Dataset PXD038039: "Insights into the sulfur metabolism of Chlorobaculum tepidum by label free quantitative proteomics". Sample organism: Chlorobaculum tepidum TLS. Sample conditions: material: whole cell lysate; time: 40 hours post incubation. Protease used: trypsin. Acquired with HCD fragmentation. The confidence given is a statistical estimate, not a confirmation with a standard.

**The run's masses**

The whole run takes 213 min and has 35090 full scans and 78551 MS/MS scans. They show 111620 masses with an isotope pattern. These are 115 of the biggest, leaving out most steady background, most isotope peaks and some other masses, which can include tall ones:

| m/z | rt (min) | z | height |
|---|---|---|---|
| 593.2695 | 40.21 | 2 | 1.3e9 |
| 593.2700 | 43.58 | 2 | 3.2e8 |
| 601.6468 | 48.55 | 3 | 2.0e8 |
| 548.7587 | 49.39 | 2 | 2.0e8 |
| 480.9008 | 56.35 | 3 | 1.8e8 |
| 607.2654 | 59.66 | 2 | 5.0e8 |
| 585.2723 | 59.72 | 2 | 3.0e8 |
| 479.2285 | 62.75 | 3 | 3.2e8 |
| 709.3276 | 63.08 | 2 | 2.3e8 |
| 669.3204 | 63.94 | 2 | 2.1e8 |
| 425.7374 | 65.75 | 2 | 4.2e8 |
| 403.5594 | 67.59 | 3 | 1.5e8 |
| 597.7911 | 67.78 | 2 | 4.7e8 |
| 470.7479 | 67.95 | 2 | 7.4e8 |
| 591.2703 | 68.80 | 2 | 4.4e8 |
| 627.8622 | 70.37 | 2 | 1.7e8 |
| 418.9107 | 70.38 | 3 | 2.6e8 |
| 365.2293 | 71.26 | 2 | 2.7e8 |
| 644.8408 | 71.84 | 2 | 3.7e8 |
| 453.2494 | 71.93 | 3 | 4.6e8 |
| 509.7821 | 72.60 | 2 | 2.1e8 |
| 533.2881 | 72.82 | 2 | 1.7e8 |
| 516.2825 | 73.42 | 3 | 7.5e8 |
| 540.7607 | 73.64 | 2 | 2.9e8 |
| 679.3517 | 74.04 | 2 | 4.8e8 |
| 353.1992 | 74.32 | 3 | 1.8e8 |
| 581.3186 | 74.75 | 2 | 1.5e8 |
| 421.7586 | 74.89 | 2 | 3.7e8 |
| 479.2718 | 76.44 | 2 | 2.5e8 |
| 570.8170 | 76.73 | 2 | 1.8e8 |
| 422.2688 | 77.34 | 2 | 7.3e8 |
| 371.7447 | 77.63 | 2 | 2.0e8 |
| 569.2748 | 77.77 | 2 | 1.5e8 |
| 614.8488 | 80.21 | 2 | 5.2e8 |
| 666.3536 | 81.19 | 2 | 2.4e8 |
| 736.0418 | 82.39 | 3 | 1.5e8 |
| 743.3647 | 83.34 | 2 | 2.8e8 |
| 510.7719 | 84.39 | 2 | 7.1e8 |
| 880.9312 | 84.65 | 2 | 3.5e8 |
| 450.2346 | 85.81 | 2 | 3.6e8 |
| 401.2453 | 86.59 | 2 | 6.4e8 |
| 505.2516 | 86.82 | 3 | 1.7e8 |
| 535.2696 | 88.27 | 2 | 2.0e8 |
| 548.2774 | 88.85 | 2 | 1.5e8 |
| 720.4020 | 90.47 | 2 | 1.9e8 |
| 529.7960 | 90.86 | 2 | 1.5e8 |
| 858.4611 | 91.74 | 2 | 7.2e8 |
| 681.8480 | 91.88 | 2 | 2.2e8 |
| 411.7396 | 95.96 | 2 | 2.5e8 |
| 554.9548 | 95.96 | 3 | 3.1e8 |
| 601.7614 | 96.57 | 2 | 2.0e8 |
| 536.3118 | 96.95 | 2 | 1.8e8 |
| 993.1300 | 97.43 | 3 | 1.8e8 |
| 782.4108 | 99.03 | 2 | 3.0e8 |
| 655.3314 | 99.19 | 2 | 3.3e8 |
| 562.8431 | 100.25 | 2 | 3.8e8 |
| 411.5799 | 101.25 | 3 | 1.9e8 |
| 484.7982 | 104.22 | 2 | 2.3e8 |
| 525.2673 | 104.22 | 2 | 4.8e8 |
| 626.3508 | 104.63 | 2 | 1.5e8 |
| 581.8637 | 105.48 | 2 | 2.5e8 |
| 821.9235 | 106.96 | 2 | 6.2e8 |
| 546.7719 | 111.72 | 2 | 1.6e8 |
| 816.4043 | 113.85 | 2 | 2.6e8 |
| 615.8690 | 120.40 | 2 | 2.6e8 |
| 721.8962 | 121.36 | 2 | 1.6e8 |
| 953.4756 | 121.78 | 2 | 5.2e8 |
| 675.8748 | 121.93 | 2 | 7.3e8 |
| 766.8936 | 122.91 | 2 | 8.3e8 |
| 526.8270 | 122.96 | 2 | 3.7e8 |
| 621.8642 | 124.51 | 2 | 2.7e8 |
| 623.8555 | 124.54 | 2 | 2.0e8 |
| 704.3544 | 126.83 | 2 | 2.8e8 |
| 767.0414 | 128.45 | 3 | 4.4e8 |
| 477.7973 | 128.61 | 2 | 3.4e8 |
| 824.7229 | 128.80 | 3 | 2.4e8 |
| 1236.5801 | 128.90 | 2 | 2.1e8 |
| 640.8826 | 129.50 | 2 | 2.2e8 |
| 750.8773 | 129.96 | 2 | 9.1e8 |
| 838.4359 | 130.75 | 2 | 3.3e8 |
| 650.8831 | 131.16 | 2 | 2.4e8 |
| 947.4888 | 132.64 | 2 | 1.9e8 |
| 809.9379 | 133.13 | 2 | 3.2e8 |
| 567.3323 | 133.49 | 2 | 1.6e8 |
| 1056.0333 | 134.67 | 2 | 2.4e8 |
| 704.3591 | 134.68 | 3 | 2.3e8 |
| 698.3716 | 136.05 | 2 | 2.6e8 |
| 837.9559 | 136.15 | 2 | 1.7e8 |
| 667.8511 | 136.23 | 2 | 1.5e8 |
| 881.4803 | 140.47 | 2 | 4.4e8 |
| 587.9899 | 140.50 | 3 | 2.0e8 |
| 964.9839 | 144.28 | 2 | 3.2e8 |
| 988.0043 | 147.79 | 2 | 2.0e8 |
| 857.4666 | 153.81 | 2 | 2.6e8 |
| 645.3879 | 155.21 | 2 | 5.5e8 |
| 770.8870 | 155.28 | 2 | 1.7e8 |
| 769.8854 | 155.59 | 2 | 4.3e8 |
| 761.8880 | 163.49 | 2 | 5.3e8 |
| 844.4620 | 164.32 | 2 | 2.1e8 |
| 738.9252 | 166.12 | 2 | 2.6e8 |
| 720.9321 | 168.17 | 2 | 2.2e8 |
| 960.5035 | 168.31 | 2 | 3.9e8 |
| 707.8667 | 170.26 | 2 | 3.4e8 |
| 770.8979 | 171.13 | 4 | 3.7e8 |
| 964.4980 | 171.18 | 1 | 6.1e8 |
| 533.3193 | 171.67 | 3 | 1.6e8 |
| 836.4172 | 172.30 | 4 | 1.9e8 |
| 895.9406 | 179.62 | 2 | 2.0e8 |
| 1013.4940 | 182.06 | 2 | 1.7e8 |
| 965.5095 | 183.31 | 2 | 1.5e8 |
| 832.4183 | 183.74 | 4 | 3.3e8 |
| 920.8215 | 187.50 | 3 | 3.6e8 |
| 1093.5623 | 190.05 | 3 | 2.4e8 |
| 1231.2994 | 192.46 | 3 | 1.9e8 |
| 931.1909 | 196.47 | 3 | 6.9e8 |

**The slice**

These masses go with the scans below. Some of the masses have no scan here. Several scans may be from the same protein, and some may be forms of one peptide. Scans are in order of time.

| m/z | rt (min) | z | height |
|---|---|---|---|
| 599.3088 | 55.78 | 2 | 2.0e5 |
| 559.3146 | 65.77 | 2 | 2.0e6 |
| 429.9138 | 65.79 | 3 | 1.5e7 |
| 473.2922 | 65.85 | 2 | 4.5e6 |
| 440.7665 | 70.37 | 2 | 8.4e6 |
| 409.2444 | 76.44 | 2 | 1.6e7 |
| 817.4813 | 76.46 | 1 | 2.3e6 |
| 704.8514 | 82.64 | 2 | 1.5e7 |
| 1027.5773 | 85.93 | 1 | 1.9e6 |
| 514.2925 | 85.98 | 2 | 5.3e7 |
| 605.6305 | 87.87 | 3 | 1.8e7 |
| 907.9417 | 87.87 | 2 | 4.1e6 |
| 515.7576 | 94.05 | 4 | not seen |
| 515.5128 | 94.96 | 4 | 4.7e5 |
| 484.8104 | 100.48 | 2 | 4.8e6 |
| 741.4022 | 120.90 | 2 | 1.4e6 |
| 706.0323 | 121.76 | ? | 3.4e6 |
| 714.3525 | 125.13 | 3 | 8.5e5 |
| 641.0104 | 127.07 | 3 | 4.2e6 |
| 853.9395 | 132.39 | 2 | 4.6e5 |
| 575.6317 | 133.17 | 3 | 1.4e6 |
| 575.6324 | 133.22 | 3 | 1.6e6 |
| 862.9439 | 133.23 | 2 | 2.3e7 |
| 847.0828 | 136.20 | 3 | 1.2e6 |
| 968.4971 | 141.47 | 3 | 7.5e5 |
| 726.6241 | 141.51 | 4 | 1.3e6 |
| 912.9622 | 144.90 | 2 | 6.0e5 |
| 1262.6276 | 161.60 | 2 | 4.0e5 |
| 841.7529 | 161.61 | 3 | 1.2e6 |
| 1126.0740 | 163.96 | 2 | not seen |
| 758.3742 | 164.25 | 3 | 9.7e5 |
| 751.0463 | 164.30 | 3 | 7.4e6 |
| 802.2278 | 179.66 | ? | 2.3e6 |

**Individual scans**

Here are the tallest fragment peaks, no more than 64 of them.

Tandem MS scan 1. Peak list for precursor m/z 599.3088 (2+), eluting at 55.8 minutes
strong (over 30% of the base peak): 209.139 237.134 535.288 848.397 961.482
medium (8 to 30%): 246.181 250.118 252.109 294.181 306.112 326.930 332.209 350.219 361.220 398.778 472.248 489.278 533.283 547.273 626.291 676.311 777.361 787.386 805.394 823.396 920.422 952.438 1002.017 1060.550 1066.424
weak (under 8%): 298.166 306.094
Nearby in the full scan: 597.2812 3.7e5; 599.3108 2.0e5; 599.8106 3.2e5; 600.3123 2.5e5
Assignments: 246.181 y2, 547.273 y5, 676.311 y6, 777.361 y7, 848.397 y8, 961.482 y9, 1060.550 y10, 237.134 b2, 350.219 b3, 823.396 b8, 952.438 b9, 332.209 b3-H2O, 209.139 a2
Rank 1: HVLATEGDEVK, probability 99%

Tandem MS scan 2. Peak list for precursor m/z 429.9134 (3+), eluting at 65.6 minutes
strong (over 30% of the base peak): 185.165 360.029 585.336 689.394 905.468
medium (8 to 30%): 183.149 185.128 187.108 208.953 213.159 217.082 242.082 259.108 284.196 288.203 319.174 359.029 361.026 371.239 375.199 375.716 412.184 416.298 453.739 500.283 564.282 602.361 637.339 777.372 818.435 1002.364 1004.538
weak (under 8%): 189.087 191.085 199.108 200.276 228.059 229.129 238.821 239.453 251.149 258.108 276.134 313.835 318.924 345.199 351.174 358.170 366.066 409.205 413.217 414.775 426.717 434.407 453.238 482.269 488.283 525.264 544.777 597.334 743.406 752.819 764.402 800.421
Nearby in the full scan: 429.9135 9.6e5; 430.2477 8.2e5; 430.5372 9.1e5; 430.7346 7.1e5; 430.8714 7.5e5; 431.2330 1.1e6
Assignments: 416.298 y3, 602.361 y5, 689.394 y6, 345.199 y6++, 818.435 y7, 905.468 y8, 453.238 y8++, 1004.538 y9, 284.196 b3, 585.336 y5-NH3, 800.421 y7-H2O
Rank 1: VAIVSESGEIRK, probability 98%

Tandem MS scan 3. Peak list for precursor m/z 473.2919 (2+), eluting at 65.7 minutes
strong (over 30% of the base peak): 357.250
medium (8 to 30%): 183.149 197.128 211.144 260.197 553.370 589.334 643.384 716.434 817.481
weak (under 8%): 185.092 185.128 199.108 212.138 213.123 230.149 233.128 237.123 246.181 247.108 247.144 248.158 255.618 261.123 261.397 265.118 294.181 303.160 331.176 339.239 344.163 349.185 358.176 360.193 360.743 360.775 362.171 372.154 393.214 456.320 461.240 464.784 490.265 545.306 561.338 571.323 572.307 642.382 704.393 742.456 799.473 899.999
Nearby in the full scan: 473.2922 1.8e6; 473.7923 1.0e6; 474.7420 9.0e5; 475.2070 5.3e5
Assignments: 260.197 y2, 357.250 y3, 456.320 y4, 553.370 y5, 716.434 y6, 817.481 y7, 230.149 b2, 393.214 b3, 490.265 b4, 589.334 b5, 799.473 b7, 339.239 y3-H2O, 212.138 b2-H2O, 213.123 b2-NH3, 237.123 b4-NH3++, 571.323 b5-H2O, 572.307 b5-NH3, 561.338 a5, 183.149 int(PI-CO), 197.128 int(PV), 211.144 int(PI), 233.128 int(YP-CO), 247.108 int(TY-H2O), 261.123 int(YP), 265.118 int(TY), 294.181 int(PVP), 344.163 int(TYP-H2O), 360.193 int(YPV), 362.171 int(TYP), 461.240 int(TYPV)
Rank 1: KTYPVPIK, probability 99%

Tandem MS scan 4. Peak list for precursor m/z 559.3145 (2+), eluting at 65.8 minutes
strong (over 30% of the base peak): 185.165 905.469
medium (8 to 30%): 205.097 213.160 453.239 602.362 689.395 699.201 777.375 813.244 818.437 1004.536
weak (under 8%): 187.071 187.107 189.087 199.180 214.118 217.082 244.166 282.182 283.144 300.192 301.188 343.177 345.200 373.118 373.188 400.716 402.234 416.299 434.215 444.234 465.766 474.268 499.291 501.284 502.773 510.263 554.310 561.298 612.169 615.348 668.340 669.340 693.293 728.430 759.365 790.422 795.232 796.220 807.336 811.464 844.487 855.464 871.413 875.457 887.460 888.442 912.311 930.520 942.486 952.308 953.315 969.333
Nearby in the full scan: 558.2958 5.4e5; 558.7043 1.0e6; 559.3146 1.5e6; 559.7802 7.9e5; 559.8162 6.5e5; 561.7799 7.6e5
Against scan 2, this peptide measures about 170.10 Da lighter. The two peak together, so the shorter may have broken off the longer in the ion source. Recurring here: that scan's y3, y5, y6, y6++, y7, y8, y8++ and y9.
Assignments: 416.299 y3, 602.362 y5, 689.395 y6, 345.200 y6++, 818.437 y7, 905.469 y8, 453.239 y8++, 1004.536 y9, 502.773 y9++, 213.160 b2, 300.192 b3, 400.716 y7-H2O++, 887.460 y8-H2O, 888.442 y8-NH3, 444.234 y8-H2O++, 282.182 b3-H2O, 185.165 a2, 187.071 int(GE), 187.107 int(VS), 189.087 int(SE-CO), 217.082 int(SE)
Rank 1: IVSESGEIRK, probability 99%

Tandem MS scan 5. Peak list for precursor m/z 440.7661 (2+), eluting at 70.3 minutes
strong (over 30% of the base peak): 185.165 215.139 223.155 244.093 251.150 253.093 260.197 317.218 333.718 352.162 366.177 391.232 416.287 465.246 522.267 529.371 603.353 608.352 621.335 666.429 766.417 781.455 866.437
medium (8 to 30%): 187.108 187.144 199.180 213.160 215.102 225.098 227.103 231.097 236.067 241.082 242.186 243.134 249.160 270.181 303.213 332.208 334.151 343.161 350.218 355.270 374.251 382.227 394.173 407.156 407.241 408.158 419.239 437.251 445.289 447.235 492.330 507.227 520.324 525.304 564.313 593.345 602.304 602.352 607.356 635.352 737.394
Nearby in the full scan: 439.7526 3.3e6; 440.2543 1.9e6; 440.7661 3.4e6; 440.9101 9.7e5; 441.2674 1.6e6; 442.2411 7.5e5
Assignments: 260.197 y2, 317.218 y3, 416.287 y4, 529.371 y5, 666.429 y6, 333.718 y6++, 781.455 y7, 391.232 y7++, 215.102 b2, 352.162 b3, 465.246 b4, 564.313 b5, 621.335 b6, 242.186 y2-H2O, 382.227 y7-H2O++, 334.151 b3-H2O, 447.235 b4-H2O, 187.108 a2, 437.251 a4, 593.345 a6, 223.155 int(HL-CO), 225.098 int(DH-CO), 251.150 int(HL), 253.093 int(DH), 270.181 int(LVG), 350.218 int(HLV), 366.177 int(DHL), 407.241 int(HLVG)
Rank 1: VDHLVGLK, probability 99%
Probable co-eluting peptide: VILEEEYAAKR/3 at m/z 440.91, with 213.160 b2, 303.213 y2, 374.251 y3, 445.289 y4, 608.352 y5, 737.394 y6, 866.437 y7

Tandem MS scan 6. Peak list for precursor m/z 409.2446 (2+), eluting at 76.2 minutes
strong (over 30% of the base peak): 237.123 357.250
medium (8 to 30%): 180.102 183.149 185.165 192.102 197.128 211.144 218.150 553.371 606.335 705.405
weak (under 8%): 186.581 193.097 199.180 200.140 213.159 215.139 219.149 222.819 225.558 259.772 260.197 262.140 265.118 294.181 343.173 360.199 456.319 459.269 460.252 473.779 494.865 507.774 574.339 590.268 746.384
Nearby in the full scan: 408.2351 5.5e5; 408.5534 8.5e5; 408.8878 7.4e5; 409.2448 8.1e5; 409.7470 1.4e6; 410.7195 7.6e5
Relative to scan 3, the neutral mass is about 128.09 Da lighter. The peaks in common include that scan's y2, y3, y4 and y5. Shifted by that mass: scan 3's b3 to 265.118 (b2 here).
Assignments: 260.197 y2, 357.250 y3, 456.319 y4, 553.371 y5, 265.118 b2, 237.123 a2, 183.149 int(PI-CO), 197.128 int(PV), 211.144 int(PI), 294.181 int(PVP)
Rank 1: TYPVPIK, probability 95%
Probable co-eluting peptide: IVFVANR/2 at m/z 409.75, with 213.159 b2, 360.199 y3, 459.269 y4, 606.335 y5, 705.405 y6

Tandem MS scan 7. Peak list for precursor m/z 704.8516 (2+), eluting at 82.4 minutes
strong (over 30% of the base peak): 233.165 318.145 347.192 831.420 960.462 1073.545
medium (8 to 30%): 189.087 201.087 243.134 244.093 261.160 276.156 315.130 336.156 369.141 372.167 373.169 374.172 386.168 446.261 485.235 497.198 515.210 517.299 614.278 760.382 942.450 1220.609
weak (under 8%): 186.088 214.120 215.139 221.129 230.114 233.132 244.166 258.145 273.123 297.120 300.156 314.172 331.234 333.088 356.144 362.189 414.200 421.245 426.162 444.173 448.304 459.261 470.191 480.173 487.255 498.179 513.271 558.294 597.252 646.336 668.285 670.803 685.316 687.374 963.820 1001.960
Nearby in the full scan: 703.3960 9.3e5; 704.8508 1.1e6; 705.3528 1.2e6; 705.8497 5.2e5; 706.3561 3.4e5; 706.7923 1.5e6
Assignments: 276.156 y2, 347.192 y3, 446.261 y4, 517.299 y5, 646.336 y6, 760.382 y7, 831.420 y8, 960.462 y9, 1073.545 y10, 1220.609 y11, 189.087 b2, 336.156 b3, 258.145 y2-H2O, 942.450 y9-H2O, 318.145 b3-H2O, 186.088 int(AN), 201.087 int(EA), 215.139 int(IE-CO), 233.165 int(FI-CO), 243.134 int(IE), 244.093 int(NE), 261.160 int(FI), 297.120 int(EAN-H2O), 300.156 int(EAV), 314.172 int(IEA), 315.130 int(EAN), 386.168 int(ANEA), 414.200 int(NEAV), 444.173 int(EANE)
Rank 1: STFIEANEAVAEK, probability 99%

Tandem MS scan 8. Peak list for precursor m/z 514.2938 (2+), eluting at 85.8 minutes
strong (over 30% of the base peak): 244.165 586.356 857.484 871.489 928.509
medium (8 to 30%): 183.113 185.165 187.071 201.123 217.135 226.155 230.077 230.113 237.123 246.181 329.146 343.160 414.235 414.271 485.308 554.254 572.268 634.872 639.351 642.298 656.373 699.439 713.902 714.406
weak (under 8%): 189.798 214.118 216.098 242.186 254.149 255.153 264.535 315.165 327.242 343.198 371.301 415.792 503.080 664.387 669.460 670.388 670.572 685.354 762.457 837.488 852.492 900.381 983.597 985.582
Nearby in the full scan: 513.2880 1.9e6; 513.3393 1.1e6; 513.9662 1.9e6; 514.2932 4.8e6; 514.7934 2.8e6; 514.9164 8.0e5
Assignments: 244.165 y2, 414.271 y4, 485.308 y5, 586.356 y6, 699.439 y7, 871.489 y9, 928.509 y10, 214.118 b3, 329.146 b4, 226.155 y2-H2O, 230.077 int(GGD), 230.113 int(TAG), 343.160 int(GGDI), 343.198 int(ITAG)
Rank 1: VGGDITAGLPK, probability 99%

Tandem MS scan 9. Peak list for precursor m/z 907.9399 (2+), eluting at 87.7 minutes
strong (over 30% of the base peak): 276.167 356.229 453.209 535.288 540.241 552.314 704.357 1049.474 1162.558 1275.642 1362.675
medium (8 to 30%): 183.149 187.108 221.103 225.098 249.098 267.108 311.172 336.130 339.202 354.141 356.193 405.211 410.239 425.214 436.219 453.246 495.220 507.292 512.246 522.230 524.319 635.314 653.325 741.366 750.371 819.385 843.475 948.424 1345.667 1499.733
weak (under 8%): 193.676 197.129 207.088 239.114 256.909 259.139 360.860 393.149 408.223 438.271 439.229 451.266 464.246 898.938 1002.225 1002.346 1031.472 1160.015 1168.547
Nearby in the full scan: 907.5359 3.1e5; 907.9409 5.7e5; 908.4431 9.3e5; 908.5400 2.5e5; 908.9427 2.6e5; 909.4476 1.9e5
Assignments: 276.167 y2, 405.211 y3, 704.357 y6, 819.385 y7, 948.424 y8, 1049.474 y9, 1162.558 y10, 1275.642 y11, 1362.675 y12, 1499.733 y13, 750.371 y13++, 187.108 b2, 453.209 b4, 540.241 b5, 653.325 b6, 1168.547 b11, 259.139 y2-NH3, 1031.472 y9-H2O, 741.366 y13-H2O++, 522.230 b5-H2O, 635.314 b6-H2O, 425.214 a4, 512.246 a5, 898.938 precursor-H2O++, 207.088 int(HS-H2O), 225.098 int(HS), 239.114 int(EH-CO), 249.098 int(EH-H2O), 267.108 int(EH), 336.130 int(EHS-H2O), 354.141 int(EHS), 451.266 int(HSII)
Rank 1: SVEHSIITEDGIEETR, probability 99%

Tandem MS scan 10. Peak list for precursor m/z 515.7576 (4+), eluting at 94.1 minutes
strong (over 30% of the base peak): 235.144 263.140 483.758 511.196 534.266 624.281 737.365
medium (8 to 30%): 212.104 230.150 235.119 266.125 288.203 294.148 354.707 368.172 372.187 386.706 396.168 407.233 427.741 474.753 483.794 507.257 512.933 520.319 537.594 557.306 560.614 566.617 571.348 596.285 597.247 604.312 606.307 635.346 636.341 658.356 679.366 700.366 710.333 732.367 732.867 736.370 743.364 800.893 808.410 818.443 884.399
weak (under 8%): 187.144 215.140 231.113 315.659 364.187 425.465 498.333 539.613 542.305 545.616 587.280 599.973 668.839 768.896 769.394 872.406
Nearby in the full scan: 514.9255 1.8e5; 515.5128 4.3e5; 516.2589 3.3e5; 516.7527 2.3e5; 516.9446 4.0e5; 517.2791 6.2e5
Assignments: 606.307 y5, 743.364 y6, 372.187 y6++, 872.406 y7, 732.867 y13++, 599.973 y16+++, 263.140 b2, 596.285 b16+++, 542.305 y5-CH4SO, 679.366 y6-CH4SO, 808.410 y7-CH4SO, 235.144 a2, 266.125 int(HGA)
Rank 1: YVVPHGAHLN(deam)VEHGQM(ox)VR, probability 40%; else YVVPHGAHLNVEHGQM(ox)VR with an M+1 precursor, probability 5%; else another sequence or form, probability 55%

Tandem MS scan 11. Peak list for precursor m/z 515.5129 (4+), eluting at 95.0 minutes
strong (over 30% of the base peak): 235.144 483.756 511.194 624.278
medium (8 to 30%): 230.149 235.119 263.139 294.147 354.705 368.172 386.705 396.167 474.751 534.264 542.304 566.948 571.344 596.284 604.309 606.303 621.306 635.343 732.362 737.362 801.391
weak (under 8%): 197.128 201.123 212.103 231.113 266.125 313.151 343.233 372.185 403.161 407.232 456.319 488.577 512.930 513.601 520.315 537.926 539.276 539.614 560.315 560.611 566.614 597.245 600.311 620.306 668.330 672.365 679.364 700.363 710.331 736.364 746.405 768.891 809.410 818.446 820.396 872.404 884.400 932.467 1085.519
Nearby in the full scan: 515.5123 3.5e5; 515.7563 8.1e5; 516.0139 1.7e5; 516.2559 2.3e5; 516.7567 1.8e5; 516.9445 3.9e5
Assignments: 606.303 y5, 372.185 y6++, 872.404 y7, 1085.519 y9, 668.330 y11++, 732.362 y13++, 488.577 y13+++, 534.264 y14+++, 566.614 y15+++, 263.139 b2, 542.304 y5-CH4SO, 679.364 y6-CH4SO, 700.363 y13-CH4SO++, 235.144 a2, 566.948 y15+++ M+1
Rank 1: YVVPHGAHLNVEHGQM(ox)VR, probability 99%

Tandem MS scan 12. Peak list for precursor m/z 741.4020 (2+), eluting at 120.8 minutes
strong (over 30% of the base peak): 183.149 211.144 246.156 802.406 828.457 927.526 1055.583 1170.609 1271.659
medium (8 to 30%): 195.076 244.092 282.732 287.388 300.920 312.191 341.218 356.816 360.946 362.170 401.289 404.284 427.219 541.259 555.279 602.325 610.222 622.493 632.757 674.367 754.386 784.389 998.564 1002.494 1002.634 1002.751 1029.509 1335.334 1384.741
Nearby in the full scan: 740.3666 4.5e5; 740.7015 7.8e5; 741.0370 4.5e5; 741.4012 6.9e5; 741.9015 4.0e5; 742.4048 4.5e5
Assignments: 401.289 y3, 828.457 y7, 927.526 y8, 998.564 y9, 1055.583 y10, 1170.609 y11, 1271.659 y12, 1384.741 y13, 211.144 b2, 312.191 b3, 427.219 b4, 555.279 b6, 183.149 a2, 244.092 int(QD)
Rank 1: PLTDGAVSPQDILR, probability 99%

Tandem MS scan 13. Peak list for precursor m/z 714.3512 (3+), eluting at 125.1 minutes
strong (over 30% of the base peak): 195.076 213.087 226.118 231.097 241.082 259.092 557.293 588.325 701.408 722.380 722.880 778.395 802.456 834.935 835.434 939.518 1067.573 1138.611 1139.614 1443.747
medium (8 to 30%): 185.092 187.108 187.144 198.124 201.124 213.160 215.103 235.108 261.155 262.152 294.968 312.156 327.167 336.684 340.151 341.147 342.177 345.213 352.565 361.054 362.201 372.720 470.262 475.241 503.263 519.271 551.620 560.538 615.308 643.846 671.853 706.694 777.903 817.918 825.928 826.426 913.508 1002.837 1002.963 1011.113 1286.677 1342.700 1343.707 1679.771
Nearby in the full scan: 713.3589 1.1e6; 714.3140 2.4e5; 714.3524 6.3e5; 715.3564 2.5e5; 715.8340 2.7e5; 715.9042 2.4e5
Assignments: 475.241 y3, 588.325 y4, 701.408 y5, 802.456 y6, 939.518 y7, 470.262 y7++, 1067.573 y8, 1138.611 y9, 1342.700 y11, 671.853 y11++, 1443.747 y12, 722.380 y12++, 834.935 y14++, 259.092 b2, 825.928 y14-H2O++, 826.426 y14-NH3++, 241.082 b2-H2O, 340.151 b3-H2O, 231.097 a2, 185.092 int(DP-CO), 187.108 int(VD-CO), 198.124 int(PQ-CO), 213.087 int(DP), 215.103 int(VD), 226.118 int(PQ), 312.156 int(VDP), 327.167 int(PQT), 341.147 int(DPQ), 835.434 y14++ M+1, 1139.614 y9 M+1, 1343.707 y11 M+1
Rank 1: EEVDPQTGFAQHTIINWR, probability 99%

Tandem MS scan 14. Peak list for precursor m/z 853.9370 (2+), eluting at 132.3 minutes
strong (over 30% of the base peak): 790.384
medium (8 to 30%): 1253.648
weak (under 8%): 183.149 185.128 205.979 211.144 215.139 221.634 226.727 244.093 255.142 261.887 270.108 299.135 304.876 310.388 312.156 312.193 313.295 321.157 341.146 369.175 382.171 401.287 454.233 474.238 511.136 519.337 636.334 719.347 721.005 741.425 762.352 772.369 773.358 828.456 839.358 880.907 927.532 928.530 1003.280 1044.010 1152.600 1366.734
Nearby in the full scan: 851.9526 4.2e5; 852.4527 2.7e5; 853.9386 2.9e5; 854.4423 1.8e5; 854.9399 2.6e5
Relative to scan 12, the neutral mass is about 225.07 Da heavier. The peaks in common include scan 12's y3, y7 and y8.
Assignments: 401.287 y3, 741.425 y6, 828.456 y7, 927.532 y8, 1152.600 y11, 1253.648 y12, 1366.734 y13, 244.093 b3, 341.146 b4, 454.233 b5, 270.108 int(GDP), 312.156 int(LTD(-h2o)), 312.193 int(PLT), 369.175 int(LTD(-h2o)G), 928.530 y8 M+1
Rank 1: AGDPLTD(-h2o)GAVSPQDILR, probability 85%; else another sequence or form, probability 15%

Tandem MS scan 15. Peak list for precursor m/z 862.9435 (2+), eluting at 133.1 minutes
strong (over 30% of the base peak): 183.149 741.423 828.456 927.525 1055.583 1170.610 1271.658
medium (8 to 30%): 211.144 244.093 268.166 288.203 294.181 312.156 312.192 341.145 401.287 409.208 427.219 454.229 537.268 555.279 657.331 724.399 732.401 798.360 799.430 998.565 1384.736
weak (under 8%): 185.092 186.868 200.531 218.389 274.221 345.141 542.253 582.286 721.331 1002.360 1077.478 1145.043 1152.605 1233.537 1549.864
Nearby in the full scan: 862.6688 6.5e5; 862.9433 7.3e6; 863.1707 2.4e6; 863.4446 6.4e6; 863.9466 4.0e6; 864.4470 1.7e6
Relative to scan 14, this peptide measures about 18.01 Da heavier. Recurring here: that scan's b3, b4, b5, y3, y6, y7 and y8. Moved by the same mass: that scan's y11 to 1170.610, y12 to 1271.658, y13 to 1384.736.
Assignments: 288.203 y2, 401.287 y3, 741.423 y6, 828.456 y7, 927.525 y8, 998.565 y9, 1055.583 y10, 1170.610 y11, 1271.658 y12, 1384.736 y13, 244.093 b3, 341.145 b4, 454.229 b5, 555.279 b6, 798.360 b9, 724.399 y6-NH3, 1152.605 y11-H2O, 732.401 y14-H2O++, 537.268 b6-H2O, 183.149 int(PL-CO), 185.092 int(SP), 211.144 int(PL), 294.181 int(PLT-H2O), 312.192 int(PLT), 345.141 int(TDGA), 427.219 int(DPLT)
Rank 1: AGDPLTDGAVSPQDILR, probability 99%

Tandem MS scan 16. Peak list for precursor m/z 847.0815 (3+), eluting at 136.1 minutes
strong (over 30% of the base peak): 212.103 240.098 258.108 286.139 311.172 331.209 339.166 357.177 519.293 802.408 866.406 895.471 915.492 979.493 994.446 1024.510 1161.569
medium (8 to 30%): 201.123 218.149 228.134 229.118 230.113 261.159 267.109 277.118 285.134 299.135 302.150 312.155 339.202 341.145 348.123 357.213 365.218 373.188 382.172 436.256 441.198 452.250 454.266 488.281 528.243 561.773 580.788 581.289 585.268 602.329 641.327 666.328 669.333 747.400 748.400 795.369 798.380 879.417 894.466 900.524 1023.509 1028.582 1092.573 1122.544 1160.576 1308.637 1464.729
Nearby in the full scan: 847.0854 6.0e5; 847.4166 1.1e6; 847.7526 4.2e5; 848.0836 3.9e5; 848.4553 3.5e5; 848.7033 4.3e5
Assignments: 218.149 y2, 365.218 y3, 519.293 y5, 666.328 y6, 795.369 y7, 866.406 y8, 979.493 y9, 1092.573 y10, 258.108 b2, 357.177 b3, 201.123 y2-NH3, 602.329 y6-CH4SO, 802.408 y8-CH4SO, 915.492 y9-CH4SO, 1028.582 y10-CH4SO, 240.098 b2-H2O, 339.166 b3-H2O, 452.250 b4-H2O, 230.113 a2, 299.135 int(PNS), 302.150 int(PGF), 341.145 int(EPN), 348.123 int(AEM(ox)), 373.188 int(PGFA), 528.243 int(PNSTQ), 641.327 int(PNSTQI)
Rank 1: EQVLFSSEPNSTQIIAEM(ox)PGFAK, probability 90%

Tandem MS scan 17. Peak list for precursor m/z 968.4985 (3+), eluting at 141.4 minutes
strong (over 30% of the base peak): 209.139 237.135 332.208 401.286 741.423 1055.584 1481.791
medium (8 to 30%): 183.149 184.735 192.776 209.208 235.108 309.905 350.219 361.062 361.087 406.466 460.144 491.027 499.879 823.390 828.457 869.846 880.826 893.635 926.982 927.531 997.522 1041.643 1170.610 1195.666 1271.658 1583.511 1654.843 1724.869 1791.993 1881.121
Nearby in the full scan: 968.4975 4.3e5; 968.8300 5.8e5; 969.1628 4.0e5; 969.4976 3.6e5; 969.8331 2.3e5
Relative to scan 15, this peptide measures about 1178.60 Da heavier. The peaks in common include scan 15's y3, y6, y7, y8, y10, y11 and y12.
Assignments: 401.286 y3, 741.423 y6, 828.457 y7, 927.531 y8, 1055.584 y10, 1170.610 y11, 1271.658 y12, 1481.791 y14, 1724.869 y17, 926.982 y18++, 237.135 b2, 350.219 b3, 823.390 b8, 332.208 b3-H2O, 209.139 a2
Rank 1: HVLATEGDEVKAGDPLTDGAVSPQDILR, probability 90%

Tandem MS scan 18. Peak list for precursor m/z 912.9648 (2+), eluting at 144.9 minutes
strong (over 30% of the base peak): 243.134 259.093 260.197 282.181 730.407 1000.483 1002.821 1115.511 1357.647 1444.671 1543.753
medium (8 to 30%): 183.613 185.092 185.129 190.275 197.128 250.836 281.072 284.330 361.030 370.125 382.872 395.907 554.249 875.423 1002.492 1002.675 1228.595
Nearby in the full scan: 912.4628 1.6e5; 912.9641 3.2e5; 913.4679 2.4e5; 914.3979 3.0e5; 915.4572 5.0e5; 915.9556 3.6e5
Assignments: 1000.483 y9, 1115.511 y10, 1228.595 y11, 1357.647 y12, 1444.671 y13, 282.181 b3
Rank 1: PAIVSEIDGYVSFGSQR, probability 90%

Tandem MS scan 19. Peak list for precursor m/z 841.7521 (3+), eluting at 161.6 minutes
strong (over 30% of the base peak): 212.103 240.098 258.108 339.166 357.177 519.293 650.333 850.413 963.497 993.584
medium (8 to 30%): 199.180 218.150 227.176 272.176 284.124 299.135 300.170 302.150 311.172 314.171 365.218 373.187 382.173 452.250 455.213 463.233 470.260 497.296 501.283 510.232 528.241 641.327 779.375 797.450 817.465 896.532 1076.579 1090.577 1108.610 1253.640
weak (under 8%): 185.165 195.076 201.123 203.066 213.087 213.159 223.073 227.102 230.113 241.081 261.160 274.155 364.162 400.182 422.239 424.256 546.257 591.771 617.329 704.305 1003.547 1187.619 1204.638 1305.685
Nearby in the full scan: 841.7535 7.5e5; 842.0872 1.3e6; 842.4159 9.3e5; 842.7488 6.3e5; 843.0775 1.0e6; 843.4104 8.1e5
Compared with scan 16, this peptide measures about 15.99 Da lighter. Shared peaks include scan 16's b2, b3, y2, y3 and y5. Moved by the same mass: that scan's y6 to 650.333, y7 to 779.375, y8 to 850.413, y9 to 963.497, y10 to 1076.579.
Assignments: 218.150 y2, 365.218 y3, 422.239 y4, 519.293 y5, 650.333 y6, 779.375 y7, 850.413 y8, 963.497 y9, 1076.579 y10, 1204.638 y11, 1305.685 y12, 258.108 b2, 357.177 b3, 470.260 b4, 617.329 b5, 201.123 y2-NH3, 1187.619 y11-NH3, 240.098 b2-H2O, 241.081 b2-NH3, 339.166 b3-H2O, 452.250 b4-H2O, 230.113 a2, 185.165 int(VL-CO), 199.180 int(II-CO), 212.103 int(PN), 213.159 int(VL), 227.102 int(EP), 227.176 int(II), 261.160 int(LF), 299.135 int(PNS), 302.150 int(PGF), 314.171 int(IAE), 373.187 int(PGFA), 400.182 int(PNST), 528.241 int(PNSTQ), 641.327 int(PNSTQI)
Rank 1: EQVLFSSEPNSTQIIAEMPGFAK, probability 99%

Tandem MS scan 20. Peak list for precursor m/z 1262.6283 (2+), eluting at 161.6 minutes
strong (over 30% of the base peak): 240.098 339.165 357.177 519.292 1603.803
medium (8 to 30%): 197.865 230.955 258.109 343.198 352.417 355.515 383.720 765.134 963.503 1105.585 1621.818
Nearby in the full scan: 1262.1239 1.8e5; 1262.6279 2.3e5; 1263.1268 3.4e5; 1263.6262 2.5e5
Assignments: 519.292 y5, 963.503 y9, 1603.803 y15, 258.109 b2, 357.177 b3, 240.098 b2-H2O, 339.165 b3-H2O, 343.198 int(TQI)
Rank 1: EQVLFSSEPNSTQIIAEMPGFAK with an M+1 precursor, probability 60%; else another sequence or form, probability 40%

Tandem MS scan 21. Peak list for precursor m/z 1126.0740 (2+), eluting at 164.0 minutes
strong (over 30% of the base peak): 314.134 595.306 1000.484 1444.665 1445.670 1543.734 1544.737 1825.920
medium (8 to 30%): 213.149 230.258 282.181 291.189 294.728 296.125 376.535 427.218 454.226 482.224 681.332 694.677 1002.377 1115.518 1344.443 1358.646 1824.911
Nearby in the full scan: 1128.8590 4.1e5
Against scan 18, this peptide measures about 426.22 Da heavier. Shared peaks include scan 18's y9, y10 and y13.
Assignments: 681.332 y6, 1000.484 y9, 1115.518 y10, 1444.665 y13, 1543.734 y14, 1824.911 y17, 427.218 b4, 595.306 b6, 282.181 int(PAI), 296.125 int(PTD-H2O), 314.134 int(PTD), 482.224 int(PTDPA), 1445.670 y13 M+1, 1544.737 y14 M+1
Rank 1: IPTDPAIVSEIDGYVSFGSQR, probability 90%

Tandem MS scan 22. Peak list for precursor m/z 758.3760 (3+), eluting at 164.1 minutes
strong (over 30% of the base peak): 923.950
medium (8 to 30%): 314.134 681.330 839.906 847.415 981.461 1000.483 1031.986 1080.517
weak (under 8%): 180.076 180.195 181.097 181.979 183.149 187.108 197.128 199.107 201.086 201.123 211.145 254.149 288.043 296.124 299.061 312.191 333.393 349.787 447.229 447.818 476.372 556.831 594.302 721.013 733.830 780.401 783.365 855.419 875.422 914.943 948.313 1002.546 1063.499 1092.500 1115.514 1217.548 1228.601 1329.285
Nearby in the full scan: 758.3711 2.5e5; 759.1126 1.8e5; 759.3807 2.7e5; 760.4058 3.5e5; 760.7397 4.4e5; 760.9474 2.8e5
Against scan 21, the neutral mass is about 21.97 Da heavier. Shared peaks include that scan's y6, y9 and y10.
Assignments: 447.229 y4, 594.302 y5, 681.330 y6, 780.401 y7, 1000.483 y9, 1115.514 y10, 1228.601 y11, 733.830 y13++, 783.365 y14++, 839.906 y15++, 875.422 y16++, 923.950 y17++, 981.461 y18++, 1031.986 y19++, 1080.517 y20++, 211.145 b2, 312.191 b3, 914.943 y17-H2O++, 183.149 a2, 181.097 int(PT-H2O), 187.108 int(VS), 199.107 int(PT), 296.124 int(PTD-H2O), 314.134 int(PTD)
Rank 1: IPTDPAIVSEIDGYVSFGSQR with a sodium ion in place of a proton (+21.982 Da) (unlocalised), probability 90%

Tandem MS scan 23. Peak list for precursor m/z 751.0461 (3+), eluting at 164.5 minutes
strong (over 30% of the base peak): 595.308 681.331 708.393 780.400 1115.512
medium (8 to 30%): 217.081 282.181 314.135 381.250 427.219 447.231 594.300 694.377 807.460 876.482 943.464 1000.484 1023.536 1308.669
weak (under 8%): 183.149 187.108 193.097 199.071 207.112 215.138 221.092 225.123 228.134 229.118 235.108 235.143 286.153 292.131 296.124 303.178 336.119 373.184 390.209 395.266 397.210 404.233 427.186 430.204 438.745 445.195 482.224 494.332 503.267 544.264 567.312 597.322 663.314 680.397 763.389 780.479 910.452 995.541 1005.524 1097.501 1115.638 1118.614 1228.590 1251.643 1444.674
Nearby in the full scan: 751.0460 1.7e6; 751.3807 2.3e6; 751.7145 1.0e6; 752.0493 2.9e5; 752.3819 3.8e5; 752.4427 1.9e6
The same neutral mass as scan 21, at another charge. Recurring here: scan 21's b4, b6, y6, y9, y10 and y13.
Assignments: 303.178 y2, 390.209 y3, 447.231 y4, 594.300 y5, 681.331 y6, 780.400 y7, 943.464 y8, 1000.484 y9, 1115.512 y10, 1228.590 y11, 1444.674 y13, 427.219 b4, 595.308 b6, 708.393 b7, 807.460 b8, 1023.536 b10, 1251.643 b12, 1308.669 b13, 286.153 y2-NH3, 373.184 y3-NH3, 430.204 y4-NH3, 663.314 y6-H2O, 1097.501 y10-H2O, 876.482 b9-H2O, 1005.524 b10-H2O, 1118.614 b11-H2O, 183.149 a2, 567.312 a6, 680.397 a7, 995.541 a10, 187.108 int(VS), 193.097 int(GY-CO), 199.071 int(TD-H2O), 207.112 int(SF-CO), 217.081 int(TD), 221.092 int(GY), 229.118 int(ID), 235.108 int(SF), 282.181 int(PAI), 292.131 int(SFG), 296.124 int(PTD-H2O), 314.135 int(PTD), 336.119 int(DGY), 381.250 int(PAIV), 397.210 int(DPAI), 445.195 int(SEID), 482.224 int(PTDPA), 597.322 int(PAIVSE)
Rank 1: IPTDPAIVSEIDGYVSFGSQR, probability 99%

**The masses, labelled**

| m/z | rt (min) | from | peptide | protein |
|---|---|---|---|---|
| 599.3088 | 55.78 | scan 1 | HVLATEGDEVK | rpoC |
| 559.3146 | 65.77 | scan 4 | IVSESGEIRK | rpoC |
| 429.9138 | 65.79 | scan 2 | VAIVSESGEIRK | rpoC |
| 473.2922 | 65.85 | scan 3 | KTYPVPIK | rpoC |
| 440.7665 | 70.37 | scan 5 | VDHLVGLK | rpoC |
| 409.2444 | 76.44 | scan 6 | TYPVPIK | rpoC |
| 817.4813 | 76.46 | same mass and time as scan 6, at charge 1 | TYPVPIK | rpoC |
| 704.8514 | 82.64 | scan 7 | STFIEANEAVAEK | rpoC |
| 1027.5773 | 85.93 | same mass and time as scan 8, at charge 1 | VGGDITAGLPK | rpoC |
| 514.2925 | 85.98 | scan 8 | VGGDITAGLPK | rpoC |
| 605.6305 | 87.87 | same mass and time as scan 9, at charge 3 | SVEHSIITEDGIEETR | rpoC |
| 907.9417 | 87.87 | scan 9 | SVEHSIITEDGIEETR | rpoC |
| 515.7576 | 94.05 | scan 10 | YVVPHGAHLN(deam)VEHGQM(ox)VR (only a guess) | rpoC, if the peptide is right |
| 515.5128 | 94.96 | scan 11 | YVVPHGAHLNVEHGQM(ox)VR | rpoC |
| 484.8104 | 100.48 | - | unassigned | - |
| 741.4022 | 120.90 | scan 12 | PLTDGAVSPQDILR | rpoC |
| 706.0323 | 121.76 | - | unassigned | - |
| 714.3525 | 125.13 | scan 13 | EEVDPQTGFAQHTIINWR | rpoC |
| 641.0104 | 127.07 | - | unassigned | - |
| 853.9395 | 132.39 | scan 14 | AGDPLTD(-h2o)GAVSPQDILR | rpoC |
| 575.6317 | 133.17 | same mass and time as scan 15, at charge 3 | AGDPLTDGAVSPQDILR | rpoC |
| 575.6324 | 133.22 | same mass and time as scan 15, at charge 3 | AGDPLTDGAVSPQDILR | rpoC |
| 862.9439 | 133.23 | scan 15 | AGDPLTDGAVSPQDILR | rpoC |
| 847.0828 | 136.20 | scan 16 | EQVLFSSEPNSTQIIAEM(ox)PGFAK | rpoC |
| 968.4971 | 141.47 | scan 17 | HVLATEGDEVKAGDPLTDGAVSPQDILR | rpoC |
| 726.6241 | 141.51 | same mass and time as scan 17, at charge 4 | HVLATEGDEVKAGDPLTDGAVSPQDILR | rpoC |
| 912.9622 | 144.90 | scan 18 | PAIVSEIDGYVSFGSQR | rpoC |
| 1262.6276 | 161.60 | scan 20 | EQVLFSSEPNSTQIIAEMPGFAK with an M+1 precursor (uncertain) | rpoC, if the peptide is right |
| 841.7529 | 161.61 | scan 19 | EQVLFSSEPNSTQIIAEMPGFAK | rpoC |
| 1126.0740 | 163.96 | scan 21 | IPTDPAIVSEIDGYVSFGSQR | rpoC |
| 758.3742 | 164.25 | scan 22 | IPTDPAIVSEIDGYVSFGSQR with a sodium ion in place of a proton (+21.982 Da) (unlocalised) | rpoC |
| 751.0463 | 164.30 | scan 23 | IPTDPAIVSEIDGYVSFGSQR | rpoC |
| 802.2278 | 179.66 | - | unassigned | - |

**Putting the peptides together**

- Scans 1, 2, 3, 4, 5, 6, 7, 8, 9, 11, 12, 13, 14, 15, 16, 17, 18, 19, 21, 22 and 23: 17 peptides of DNA-directed RNA polymerase subunit beta' (rpoC, Q8KG14). These scans cover residues 1021-1036, 1060-1077, 1079-1101, 1113-1130, 1143-1161, 1188-1198, 1207-1227, 1252-1279, 1341-1353 and 1441-1448 of its 1490 residues. Scans 10 and 20 may belong here too.